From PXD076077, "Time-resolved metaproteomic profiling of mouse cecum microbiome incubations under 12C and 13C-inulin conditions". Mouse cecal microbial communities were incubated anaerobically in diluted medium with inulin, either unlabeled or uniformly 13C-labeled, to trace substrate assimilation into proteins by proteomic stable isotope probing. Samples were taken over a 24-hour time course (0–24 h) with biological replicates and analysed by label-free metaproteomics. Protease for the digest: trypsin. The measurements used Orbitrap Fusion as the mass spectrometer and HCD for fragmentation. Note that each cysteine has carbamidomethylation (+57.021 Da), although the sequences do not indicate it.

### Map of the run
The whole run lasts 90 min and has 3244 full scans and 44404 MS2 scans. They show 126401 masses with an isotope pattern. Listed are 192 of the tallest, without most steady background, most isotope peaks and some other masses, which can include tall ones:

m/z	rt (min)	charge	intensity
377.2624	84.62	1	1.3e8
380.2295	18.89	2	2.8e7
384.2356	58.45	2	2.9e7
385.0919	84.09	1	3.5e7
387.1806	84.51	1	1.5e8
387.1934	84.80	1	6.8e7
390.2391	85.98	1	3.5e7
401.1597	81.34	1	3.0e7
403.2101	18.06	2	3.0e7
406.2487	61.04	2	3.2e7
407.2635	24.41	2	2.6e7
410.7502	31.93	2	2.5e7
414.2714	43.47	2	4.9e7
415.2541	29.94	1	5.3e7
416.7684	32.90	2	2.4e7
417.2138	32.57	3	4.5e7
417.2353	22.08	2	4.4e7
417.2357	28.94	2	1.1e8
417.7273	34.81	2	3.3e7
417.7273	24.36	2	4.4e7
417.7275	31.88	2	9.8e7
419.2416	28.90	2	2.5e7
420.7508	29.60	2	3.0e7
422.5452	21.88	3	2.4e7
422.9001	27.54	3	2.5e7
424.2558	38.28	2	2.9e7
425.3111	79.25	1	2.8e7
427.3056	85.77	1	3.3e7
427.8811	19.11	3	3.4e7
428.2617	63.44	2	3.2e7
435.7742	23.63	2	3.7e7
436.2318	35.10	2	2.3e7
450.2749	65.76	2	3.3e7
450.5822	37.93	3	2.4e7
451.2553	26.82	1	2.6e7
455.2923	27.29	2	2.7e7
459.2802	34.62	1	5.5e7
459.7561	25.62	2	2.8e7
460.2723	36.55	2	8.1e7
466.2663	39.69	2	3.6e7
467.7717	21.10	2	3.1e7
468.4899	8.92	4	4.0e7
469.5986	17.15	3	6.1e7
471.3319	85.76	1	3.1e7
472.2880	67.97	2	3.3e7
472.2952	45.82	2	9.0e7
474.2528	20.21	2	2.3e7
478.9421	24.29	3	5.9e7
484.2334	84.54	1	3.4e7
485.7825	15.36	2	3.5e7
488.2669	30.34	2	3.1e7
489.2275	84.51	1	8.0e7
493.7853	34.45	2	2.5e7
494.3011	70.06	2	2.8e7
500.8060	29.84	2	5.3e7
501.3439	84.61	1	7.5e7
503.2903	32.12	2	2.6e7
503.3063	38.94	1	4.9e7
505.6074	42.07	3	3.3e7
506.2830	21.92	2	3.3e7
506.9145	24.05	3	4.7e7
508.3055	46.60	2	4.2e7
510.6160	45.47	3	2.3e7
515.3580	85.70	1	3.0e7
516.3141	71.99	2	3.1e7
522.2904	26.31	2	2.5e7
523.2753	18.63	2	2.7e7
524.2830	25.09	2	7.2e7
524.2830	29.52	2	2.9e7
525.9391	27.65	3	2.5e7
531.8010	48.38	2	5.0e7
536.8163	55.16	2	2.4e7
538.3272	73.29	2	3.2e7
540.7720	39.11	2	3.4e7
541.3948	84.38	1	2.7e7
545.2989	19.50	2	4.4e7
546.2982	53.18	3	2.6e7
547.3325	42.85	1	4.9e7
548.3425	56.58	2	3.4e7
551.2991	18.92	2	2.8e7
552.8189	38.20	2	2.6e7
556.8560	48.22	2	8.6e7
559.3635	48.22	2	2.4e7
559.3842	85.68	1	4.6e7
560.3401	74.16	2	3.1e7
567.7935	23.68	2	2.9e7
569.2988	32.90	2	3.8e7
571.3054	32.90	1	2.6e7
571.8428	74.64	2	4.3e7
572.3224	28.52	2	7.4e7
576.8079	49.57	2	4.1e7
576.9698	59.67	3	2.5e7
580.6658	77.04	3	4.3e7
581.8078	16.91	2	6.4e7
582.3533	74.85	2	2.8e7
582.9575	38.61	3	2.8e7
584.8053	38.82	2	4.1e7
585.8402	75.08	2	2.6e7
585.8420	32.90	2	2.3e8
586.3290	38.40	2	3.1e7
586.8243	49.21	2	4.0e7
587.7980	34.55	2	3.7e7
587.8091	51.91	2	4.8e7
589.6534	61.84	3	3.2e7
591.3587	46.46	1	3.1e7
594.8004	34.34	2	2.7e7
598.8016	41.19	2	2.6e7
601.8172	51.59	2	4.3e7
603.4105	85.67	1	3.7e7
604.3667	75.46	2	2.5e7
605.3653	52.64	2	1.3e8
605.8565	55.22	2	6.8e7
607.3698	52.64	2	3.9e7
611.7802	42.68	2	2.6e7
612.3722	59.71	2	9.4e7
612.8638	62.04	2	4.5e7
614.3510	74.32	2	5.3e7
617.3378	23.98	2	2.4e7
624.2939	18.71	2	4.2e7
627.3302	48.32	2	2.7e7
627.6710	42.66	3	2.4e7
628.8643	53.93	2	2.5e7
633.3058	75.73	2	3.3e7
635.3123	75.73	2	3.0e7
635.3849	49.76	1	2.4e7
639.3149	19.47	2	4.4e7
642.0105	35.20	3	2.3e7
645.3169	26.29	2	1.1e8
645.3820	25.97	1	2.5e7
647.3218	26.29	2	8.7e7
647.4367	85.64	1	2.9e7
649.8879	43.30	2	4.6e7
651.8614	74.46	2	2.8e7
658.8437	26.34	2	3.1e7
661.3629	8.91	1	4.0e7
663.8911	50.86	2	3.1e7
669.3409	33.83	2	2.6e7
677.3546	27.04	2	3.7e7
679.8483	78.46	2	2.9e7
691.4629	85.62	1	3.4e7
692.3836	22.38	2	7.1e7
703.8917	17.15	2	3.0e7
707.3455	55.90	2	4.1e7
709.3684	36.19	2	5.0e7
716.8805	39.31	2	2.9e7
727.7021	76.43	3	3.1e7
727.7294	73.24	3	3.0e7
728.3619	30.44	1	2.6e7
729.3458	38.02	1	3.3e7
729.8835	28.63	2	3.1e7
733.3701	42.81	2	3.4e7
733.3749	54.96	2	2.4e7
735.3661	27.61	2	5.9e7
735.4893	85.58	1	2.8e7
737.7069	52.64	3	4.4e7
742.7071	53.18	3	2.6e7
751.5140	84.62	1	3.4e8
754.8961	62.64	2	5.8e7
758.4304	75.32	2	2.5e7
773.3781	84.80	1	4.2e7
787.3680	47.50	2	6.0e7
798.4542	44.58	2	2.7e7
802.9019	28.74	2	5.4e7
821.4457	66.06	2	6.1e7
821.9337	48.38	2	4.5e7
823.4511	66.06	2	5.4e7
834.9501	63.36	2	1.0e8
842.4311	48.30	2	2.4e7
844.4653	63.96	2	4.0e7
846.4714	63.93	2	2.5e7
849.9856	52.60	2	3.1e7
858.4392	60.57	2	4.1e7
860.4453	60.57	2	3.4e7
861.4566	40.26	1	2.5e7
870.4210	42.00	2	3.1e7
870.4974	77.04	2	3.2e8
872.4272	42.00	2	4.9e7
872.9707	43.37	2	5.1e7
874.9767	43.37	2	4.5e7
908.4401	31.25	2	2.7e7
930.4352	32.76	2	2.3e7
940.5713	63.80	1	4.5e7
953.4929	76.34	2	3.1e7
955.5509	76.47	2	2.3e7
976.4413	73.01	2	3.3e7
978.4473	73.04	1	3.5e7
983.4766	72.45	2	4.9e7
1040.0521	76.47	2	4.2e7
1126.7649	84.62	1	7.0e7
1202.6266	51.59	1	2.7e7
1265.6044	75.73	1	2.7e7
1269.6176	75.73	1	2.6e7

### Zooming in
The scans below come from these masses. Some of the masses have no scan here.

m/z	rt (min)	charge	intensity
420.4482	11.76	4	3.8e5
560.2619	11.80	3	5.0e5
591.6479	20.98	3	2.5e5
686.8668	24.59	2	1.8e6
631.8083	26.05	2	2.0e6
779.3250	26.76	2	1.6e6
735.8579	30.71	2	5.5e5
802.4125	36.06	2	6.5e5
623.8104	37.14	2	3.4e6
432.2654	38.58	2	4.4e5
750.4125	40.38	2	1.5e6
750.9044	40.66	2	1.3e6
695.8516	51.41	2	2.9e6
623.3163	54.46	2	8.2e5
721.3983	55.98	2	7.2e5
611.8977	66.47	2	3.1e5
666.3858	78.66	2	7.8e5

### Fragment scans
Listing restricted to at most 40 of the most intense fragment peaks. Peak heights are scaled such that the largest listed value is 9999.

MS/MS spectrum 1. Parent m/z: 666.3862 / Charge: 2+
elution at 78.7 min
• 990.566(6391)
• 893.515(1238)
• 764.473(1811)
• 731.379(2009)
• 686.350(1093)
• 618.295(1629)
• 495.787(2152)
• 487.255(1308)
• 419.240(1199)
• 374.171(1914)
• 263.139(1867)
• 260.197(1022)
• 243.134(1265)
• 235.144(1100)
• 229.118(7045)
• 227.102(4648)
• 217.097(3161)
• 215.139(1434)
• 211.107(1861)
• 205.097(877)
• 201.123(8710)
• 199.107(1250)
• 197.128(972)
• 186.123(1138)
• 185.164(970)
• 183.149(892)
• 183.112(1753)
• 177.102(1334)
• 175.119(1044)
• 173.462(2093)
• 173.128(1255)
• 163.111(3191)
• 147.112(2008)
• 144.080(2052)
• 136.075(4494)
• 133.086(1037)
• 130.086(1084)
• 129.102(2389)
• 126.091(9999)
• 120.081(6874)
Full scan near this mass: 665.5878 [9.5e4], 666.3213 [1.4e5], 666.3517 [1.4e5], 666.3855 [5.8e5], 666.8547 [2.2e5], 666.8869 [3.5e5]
Assignment: EVIPEFLMLLK [near certain, 99%]
Peak assignments:
147.11	y1 +K
260.20	y2 +L
764.47	y6
893.52	y7 +E
990.57	y8 +P
495.79	y8^2
229.12	b2 +EV
129.10	y1-H2O
130.09	y1-NH3
211.11	b2-H2O
201.12	a2
199.11	int PE-CO
227.10	int PE
374.17	int PEF
487.26	int IPEF
618.30	int PEFLM
731.38	int PEFLML
120.08	F immonium

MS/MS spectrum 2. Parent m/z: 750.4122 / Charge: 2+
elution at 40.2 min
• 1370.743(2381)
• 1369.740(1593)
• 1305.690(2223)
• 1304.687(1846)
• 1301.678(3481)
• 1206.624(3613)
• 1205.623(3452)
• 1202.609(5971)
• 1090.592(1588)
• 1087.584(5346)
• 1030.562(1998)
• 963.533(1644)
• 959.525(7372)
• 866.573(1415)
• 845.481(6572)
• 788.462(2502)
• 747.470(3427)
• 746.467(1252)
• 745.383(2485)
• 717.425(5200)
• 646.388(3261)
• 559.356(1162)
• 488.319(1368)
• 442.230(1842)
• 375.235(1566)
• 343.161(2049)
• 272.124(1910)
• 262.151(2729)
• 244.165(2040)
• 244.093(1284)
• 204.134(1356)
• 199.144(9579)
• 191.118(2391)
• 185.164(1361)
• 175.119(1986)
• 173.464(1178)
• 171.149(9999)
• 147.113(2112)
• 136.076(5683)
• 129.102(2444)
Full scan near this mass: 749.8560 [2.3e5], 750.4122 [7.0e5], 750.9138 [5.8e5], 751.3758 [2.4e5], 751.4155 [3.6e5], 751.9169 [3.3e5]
Assignment: VVVDGANGAASALISR [near certain, 99%]
Peak assignments:
175.12	y1 +R
262.15	y2 +S
375.24	y3 +I
488.32	y4 +L
559.36	y5 +A
646.39	y6 +S
717.43	y7 +A
788.46	y8 +A
845.48	y9 +G
959.53	y10 +N
1030.56	y11 +A
1087.58	y12 +G
1202.61	y13 +D
1301.68	y14 +V
199.14	b2 +VV
171.15	a2
244.09	int DGA
272.12	int VDG
343.16	int VDGA

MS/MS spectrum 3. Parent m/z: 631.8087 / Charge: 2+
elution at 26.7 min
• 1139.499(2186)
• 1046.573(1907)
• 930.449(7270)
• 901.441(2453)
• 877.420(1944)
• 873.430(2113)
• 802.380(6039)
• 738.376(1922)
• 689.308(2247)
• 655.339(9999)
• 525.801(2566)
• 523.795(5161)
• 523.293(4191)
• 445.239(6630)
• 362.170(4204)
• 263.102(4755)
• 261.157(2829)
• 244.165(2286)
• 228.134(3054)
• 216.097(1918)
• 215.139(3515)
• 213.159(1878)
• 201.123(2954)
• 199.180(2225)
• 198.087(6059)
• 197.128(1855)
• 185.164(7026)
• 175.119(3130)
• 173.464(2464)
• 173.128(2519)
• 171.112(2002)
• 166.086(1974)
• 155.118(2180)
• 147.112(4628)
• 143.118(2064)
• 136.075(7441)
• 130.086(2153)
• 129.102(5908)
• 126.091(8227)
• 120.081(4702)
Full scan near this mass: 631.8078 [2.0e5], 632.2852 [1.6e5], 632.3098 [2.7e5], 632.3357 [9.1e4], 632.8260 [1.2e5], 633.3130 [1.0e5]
Assignment: FDVVM[+15.9949]PADQPK [near certain, 99%]
Peak assignments:
147.11	y1 +K
244.17	y2 +P
655.34	y6
802.38	y7 +M[+15.9949]
901.44	y8 +V
263.10	b2 +FD
362.17	b3 +V
129.10	y1-H2O
130.09	y1-NH3
738.38	y7-CH4SO
120.08	F immonium

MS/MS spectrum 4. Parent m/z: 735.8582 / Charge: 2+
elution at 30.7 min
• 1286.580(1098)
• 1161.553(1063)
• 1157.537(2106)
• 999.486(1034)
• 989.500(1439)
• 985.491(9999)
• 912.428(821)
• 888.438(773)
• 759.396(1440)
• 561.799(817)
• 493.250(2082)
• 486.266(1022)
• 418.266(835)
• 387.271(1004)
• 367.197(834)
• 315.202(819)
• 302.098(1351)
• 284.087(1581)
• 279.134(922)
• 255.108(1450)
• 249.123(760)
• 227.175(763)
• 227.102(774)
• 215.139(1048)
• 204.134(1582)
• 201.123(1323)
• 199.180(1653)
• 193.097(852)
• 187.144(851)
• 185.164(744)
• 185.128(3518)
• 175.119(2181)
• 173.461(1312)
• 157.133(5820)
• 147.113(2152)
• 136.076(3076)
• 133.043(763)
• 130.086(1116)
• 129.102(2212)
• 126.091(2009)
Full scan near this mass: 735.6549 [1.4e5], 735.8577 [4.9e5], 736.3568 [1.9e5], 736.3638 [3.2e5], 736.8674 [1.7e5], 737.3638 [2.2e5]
Assignment: ALEGDPEQ[+0.9840]QDVIR [toss-up, 50%]; or ALEGDPEQQ[+0.9840]DVIR [toss-up, 45%]
The doubt is over which residue is modified.
Peak assignments, assuming the first:
175.12	y1 +R
387.27	y3 +VI
759.40	y6 +Q[+0.9840]QD
888.44	y7 +E
985.49	y8 +P
493.25	y8^2
1157.54	y10 +GD
1286.58	y11 +E
185.13	b2 +AL
157.13	a2
227.10	int PE
284.09	int EGD-H2O
302.10	int EGD

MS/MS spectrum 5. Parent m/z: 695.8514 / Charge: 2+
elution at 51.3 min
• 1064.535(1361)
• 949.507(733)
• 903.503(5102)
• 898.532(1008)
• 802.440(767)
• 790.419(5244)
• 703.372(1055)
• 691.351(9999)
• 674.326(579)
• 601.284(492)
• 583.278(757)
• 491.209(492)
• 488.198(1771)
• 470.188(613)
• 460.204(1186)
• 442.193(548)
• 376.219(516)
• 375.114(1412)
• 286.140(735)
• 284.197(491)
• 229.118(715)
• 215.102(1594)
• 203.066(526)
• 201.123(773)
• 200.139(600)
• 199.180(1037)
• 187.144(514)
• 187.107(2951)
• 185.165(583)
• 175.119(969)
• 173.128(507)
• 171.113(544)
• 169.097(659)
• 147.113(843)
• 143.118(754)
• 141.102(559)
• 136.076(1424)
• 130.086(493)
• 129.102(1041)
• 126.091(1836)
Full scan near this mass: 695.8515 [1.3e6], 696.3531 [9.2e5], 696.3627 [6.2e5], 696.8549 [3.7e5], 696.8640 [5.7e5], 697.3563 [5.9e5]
Assignment: DSDGLIVPGGFGTR [very likely, 90%]
Peak assignments:
175.12	y1 +R
691.35	y7
790.42	y8 +V
903.50	y9 +I
203.07	b2 +DS
375.11	b4 +DG
488.20	b5 +L
601.28	b6 +I
674.33	y7-NH3
470.19	b5-H2O
460.20	a5
143.12	int GL-CO
171.11	int GL
284.20	int GLI
286.14	int DGL

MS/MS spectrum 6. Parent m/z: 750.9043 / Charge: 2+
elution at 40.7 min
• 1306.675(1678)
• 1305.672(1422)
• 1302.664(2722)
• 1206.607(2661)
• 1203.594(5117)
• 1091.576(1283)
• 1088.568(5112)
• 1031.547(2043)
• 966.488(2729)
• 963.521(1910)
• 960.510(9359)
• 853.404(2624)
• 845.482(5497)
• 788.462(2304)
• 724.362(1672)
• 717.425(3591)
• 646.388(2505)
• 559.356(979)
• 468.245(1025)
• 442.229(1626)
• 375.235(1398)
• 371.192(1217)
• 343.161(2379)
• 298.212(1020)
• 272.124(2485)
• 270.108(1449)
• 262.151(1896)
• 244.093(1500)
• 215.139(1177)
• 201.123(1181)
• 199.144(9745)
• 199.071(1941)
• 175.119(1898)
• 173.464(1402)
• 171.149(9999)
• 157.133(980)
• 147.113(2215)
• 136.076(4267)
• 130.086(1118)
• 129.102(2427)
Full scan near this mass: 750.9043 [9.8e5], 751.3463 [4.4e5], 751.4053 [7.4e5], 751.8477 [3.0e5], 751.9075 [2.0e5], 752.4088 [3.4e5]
Against scan 2, this peptide measures about 0.98 Da heavier. Recurring here: that scan's y1, y2, y3, y5, y6, y7, y8 and y9. Moved by the same mass: scan 2's y10 to 960.51, y11 to 1031.55, y12 to 1088.57, y13 to 1203.59, y14 to 1302.66.
Assignment: VVVDGAN[+0.9840]GAASALISR [near certain, 99%]
Peak assignments:
175.12	y1 +R
262.15	y2 +S
375.24	y3 +I
559.36	y5 +AL
646.39	y6 +S
717.43	y7 +A
788.46	y8 +A
845.48	y9 +G
960.51	y10 +N[+0.9840]
1031.55	y11 +A
1088.57	y12 +G
1203.59	y13 +D
1302.66	y14 +V
199.14	b2 +VV
298.21	b3 +V
171.15	a2
201.12	int IS
244.09	int DGA
272.12	int VDG
343.16	int VDGA
371.19	int VVDG

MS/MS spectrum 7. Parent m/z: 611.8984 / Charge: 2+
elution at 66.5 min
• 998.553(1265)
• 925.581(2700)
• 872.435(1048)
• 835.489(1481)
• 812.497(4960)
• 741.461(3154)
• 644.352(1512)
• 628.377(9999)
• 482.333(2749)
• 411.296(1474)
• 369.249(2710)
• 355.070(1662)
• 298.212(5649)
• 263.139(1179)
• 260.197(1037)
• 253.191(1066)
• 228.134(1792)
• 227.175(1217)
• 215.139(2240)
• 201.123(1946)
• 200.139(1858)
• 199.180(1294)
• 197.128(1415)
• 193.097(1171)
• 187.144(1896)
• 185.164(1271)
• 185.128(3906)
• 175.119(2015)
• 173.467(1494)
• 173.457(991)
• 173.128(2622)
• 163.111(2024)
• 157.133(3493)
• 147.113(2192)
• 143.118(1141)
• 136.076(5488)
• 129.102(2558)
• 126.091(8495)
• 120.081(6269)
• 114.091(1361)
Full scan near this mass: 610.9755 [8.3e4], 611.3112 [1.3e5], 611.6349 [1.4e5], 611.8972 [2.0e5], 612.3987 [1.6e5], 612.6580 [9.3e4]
Assignment: ALLLAIPASVVR [near certain, 99%]
Peak assignments:
175.12	y1 +R
628.38	y6
741.46	y7 +I
812.50	y8 +A
925.58	y9 +L
185.13	b2 +AL
298.21	b3 +L
411.30	b4 +L
482.33	b5 +A
157.13	a2

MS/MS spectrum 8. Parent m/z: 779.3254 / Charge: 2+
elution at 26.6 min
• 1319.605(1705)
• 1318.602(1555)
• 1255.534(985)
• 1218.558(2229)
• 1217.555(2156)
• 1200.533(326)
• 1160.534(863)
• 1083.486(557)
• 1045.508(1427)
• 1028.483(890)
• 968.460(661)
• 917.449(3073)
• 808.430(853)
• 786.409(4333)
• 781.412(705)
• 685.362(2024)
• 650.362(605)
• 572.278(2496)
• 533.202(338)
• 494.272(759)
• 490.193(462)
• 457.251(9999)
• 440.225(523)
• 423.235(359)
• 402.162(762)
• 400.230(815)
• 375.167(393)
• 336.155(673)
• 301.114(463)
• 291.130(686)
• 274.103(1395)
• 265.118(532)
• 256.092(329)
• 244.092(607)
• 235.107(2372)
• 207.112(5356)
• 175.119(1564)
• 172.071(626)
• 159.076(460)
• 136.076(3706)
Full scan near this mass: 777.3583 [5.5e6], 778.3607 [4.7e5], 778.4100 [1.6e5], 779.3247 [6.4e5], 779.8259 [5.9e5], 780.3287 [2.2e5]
Assignment: GNMGDDCGTGVAFTR [very likely, 90%]
Peak assignments:
175.12	y1 +R
423.24	y3 +FT
494.27	y4 +A
650.36	y6 +GV
808.43	y8 +GT
968.46	y9 +C
1083.49	y10 +D
1255.53	y12 +GD
172.07	b2 +GN

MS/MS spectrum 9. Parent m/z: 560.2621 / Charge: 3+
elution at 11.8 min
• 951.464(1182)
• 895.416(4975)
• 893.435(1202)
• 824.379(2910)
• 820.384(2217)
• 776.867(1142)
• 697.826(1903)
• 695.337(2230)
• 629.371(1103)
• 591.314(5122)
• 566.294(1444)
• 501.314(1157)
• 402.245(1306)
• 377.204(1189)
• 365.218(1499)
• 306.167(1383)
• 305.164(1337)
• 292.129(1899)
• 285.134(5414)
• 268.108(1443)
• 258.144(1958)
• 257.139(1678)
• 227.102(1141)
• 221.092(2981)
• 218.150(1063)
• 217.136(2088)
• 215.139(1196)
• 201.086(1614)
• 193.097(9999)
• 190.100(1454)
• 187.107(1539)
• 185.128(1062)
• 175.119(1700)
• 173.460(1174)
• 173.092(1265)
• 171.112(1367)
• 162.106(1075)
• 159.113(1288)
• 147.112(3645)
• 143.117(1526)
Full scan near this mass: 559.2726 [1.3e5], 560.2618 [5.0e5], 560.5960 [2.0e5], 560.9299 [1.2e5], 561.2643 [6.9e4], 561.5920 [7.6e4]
Assignment: FHSEETKNDPEFAK [very likely, 90%]
Peak assignments:
147.11	y1 +K
218.15	y2 +A
365.22	y3 +F
591.31	y5 +PE
820.38	y7 +ND
697.83	y12^2
285.13	b2 +FH
257.14	a2

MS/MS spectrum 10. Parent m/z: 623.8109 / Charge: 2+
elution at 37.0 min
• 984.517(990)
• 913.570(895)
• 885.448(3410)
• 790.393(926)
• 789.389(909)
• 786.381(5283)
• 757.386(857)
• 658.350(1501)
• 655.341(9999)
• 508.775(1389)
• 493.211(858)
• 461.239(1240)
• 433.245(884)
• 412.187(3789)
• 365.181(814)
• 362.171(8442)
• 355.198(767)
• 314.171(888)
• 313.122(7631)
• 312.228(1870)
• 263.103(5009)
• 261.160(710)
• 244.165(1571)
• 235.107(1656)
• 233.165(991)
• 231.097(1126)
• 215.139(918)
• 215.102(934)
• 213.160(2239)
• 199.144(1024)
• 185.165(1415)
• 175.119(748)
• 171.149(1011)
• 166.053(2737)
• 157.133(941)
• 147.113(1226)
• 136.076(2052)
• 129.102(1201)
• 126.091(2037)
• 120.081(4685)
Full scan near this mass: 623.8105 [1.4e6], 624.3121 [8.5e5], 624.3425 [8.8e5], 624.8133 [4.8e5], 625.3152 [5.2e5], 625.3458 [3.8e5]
Relative to scan 3, this peptide measures about 16.00 Da lighter. The peaks in common include scan 3's b2, b3, y1, y2 and y6. Shifted by that mass: that scan's y7 to 786.38, y8 to 885.45.
Assignment: FDVVMPADQPK [near certain, 99%]
Peak assignments:
147.11	y1 +K
244.17	y2 +P
655.34	y6
786.38	y7 +M
885.45	y8 +V
984.52	y9 +V
263.10	b2 +FD
362.17	b3 +V
461.24	b4 +V
129.10	y1-H2O
355.20	y3-NH3
235.11	a2
433.25	a4
171.15	int VV-CO
199.14	int VV
215.10	int DV
314.17	int DVV
120.08	F immonium

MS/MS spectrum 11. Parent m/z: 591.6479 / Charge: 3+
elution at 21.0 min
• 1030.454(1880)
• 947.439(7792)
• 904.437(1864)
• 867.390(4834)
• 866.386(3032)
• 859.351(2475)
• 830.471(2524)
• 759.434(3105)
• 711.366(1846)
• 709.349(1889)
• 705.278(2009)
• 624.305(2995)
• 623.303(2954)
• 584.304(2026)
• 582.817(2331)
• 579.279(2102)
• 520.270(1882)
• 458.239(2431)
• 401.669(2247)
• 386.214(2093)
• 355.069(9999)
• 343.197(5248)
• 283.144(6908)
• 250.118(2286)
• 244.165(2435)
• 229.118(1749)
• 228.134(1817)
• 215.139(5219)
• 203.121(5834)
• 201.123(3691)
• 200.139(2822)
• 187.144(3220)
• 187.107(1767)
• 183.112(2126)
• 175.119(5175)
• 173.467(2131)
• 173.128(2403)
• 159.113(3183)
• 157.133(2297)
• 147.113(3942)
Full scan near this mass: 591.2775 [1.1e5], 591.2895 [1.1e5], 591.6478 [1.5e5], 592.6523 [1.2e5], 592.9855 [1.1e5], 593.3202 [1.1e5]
Assignment: LTHEEVPHATAVVVDR [very likely, 90%]
Peak assignments:
175.12	y1 +R
759.43	y7
830.47	y8 +A
711.37	y13^2
520.27	y14^3 +H
215.14	b2 +LT
709.35	b6
187.14	a2

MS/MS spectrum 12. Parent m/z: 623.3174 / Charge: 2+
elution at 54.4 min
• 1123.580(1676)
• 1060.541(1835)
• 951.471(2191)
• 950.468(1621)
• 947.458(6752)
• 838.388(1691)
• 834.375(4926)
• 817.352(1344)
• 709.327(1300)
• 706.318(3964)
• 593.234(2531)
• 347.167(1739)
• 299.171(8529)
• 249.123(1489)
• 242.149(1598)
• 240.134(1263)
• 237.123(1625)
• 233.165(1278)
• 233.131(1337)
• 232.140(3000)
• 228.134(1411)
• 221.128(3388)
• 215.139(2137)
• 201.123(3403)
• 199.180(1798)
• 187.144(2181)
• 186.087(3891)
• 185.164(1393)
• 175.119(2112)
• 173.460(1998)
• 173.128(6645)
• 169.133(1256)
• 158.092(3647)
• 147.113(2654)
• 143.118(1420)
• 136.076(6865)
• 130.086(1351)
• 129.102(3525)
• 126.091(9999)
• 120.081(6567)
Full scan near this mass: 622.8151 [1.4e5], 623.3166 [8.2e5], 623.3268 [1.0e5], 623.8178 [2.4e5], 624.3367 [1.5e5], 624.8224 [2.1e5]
Assignment: NALLQIMDDGR [near certain, 99%]
Peak assignments:
175.12	y1 +R
232.14	y2 +G
347.17	y3 +D
593.23	y5 +MD
706.32	y6 +I
834.38	y7 +Q
947.46	y8 +L
1060.54	y9 +L
186.09	b2 +NA
299.17	b3 +L
817.35	y7-NH3
158.09	a2

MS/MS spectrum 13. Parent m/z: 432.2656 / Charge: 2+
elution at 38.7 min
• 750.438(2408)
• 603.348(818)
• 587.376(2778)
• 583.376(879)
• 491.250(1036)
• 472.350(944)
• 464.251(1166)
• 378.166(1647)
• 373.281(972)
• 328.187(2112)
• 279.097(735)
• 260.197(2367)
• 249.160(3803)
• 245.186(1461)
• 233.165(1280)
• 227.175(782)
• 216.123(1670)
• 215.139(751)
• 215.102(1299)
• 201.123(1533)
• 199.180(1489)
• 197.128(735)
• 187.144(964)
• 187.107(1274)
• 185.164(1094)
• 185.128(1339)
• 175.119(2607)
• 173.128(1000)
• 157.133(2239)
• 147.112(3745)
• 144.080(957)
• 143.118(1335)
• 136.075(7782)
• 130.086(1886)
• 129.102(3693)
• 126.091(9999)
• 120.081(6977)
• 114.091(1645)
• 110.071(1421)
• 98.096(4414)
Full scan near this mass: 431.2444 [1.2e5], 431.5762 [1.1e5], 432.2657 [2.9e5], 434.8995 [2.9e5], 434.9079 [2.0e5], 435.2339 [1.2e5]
Assignment: LYDVLIK [very likely, 95%]
Peak assignments:
147.11	y1 +K
260.20	y2 +I
373.28	y3 +L
472.35	y4 +V
587.38	y5 +D
750.44	y6 +Y
491.25	b4
129.10	y1-H2O
130.09	y1-NH3
249.16	a2
328.19	int DVL
378.17	int YDV
136.08	Y immonium

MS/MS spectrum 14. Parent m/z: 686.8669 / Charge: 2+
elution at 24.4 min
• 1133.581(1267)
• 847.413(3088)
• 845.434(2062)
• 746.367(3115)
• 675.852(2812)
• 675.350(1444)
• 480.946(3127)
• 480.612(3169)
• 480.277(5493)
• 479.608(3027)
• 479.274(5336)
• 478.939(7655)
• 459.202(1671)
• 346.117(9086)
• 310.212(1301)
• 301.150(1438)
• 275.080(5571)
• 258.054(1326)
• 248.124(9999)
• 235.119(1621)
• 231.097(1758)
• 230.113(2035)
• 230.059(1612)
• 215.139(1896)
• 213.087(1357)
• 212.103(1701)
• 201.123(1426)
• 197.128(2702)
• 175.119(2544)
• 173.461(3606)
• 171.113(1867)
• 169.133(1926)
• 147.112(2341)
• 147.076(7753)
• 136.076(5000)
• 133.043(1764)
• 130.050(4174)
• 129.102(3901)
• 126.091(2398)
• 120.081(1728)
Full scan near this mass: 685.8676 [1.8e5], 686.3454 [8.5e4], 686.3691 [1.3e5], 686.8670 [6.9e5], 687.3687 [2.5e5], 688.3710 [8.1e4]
Assignment: CNALGKPVITATQ [very likely, 85%]
Peak assignments:
147.08	y1 +Q
248.12	y2 +T
275.08	b2 +CN
346.12	b3 +A
459.20	b4 +L
130.05	y1-NH3
230.11	y2-H2O
231.10	y2-NH3
301.15	y3-H2O
258.05	b2-NH3
133.04	a1
310.21	int PVI

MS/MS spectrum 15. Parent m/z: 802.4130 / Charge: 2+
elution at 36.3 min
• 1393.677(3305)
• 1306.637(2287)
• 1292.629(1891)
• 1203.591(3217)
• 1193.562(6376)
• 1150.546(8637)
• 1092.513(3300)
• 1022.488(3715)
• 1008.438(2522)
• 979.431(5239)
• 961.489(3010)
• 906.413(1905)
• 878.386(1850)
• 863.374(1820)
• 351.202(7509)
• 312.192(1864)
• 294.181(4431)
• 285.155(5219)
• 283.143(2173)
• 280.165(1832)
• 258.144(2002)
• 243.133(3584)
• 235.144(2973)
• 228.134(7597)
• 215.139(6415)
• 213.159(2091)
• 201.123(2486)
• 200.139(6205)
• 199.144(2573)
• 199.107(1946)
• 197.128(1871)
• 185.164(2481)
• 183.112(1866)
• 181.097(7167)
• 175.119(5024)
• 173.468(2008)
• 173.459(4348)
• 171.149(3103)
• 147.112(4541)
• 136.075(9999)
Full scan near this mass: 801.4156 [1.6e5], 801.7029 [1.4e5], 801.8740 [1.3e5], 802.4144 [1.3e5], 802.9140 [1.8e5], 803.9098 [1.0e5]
Assignment: LPTVTLTQEESTER [near certain, 99%]
Peak assignments:
175.12	y1 +R
878.39	y7
979.43	y8 +T
1092.51	y9 +L
1193.56	y10 +T
1292.63	y11 +V
1393.68	y12 +T
312.19	b3 +LPT
294.18	b3-H2O

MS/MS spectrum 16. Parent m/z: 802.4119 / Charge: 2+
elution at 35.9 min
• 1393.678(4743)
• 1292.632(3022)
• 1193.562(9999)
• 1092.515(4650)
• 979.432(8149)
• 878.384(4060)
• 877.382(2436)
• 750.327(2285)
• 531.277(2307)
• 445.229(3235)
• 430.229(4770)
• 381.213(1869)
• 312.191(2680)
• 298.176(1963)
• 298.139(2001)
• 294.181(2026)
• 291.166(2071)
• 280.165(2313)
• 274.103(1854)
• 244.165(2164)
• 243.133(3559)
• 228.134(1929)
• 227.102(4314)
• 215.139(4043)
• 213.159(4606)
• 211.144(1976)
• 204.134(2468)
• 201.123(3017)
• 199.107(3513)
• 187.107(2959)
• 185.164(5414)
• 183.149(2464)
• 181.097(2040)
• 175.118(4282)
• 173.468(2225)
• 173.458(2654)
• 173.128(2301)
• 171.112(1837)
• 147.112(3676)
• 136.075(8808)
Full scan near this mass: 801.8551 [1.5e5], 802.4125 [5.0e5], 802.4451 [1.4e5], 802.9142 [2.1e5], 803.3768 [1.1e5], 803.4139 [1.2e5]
Same precursor as scan 15 and at about the same time. Shared peaks include scan 15's b3, y1, y7, y8, y9, y10, y11 and y12.
Assignment: LPTVTLTQEESTER [near certain, 99%]
Peak assignments:
175.12	y1 +R
750.33	y6
878.38	y7 +Q
979.43	y8 +T
1092.52	y9 +L
1193.56	y10 +T
1292.63	y11 +V
1393.68	y12 +T
211.14	b2 +LP
312.19	b3 +T
294.18	b3-H2O
183.15	a2
280.17	int PTV-H2O
298.18	int PTV

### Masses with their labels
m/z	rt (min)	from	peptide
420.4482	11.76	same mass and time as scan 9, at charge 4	FHSEETKNDPEFAK
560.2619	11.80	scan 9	FHSEETKNDPEFAK
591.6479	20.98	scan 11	LTHEEVPHATAVVVDR
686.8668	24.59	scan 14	CNALGKPVITATQ
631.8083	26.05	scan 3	FDVVM[+15.9949]PADQPK
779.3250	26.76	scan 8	GNMGDDCGTGVAFTR
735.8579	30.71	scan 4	ALEGDPEQ[+0.9840]QDVIR (site uncertain)
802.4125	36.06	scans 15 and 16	LPTVTLTQEESTER
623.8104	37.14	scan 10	FDVVMPADQPK
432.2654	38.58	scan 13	LYDVLIK
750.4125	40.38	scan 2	VVVDGANGAASALISR
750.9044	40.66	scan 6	VVVDGAN[+0.9840]GAASALISR
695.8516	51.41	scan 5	DSDGLIVPGGFGTR
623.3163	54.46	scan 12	NALLQIMDDGR
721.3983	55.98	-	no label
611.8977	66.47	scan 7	ALLLAIPASVVR
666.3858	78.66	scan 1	EVIPEFLMLLK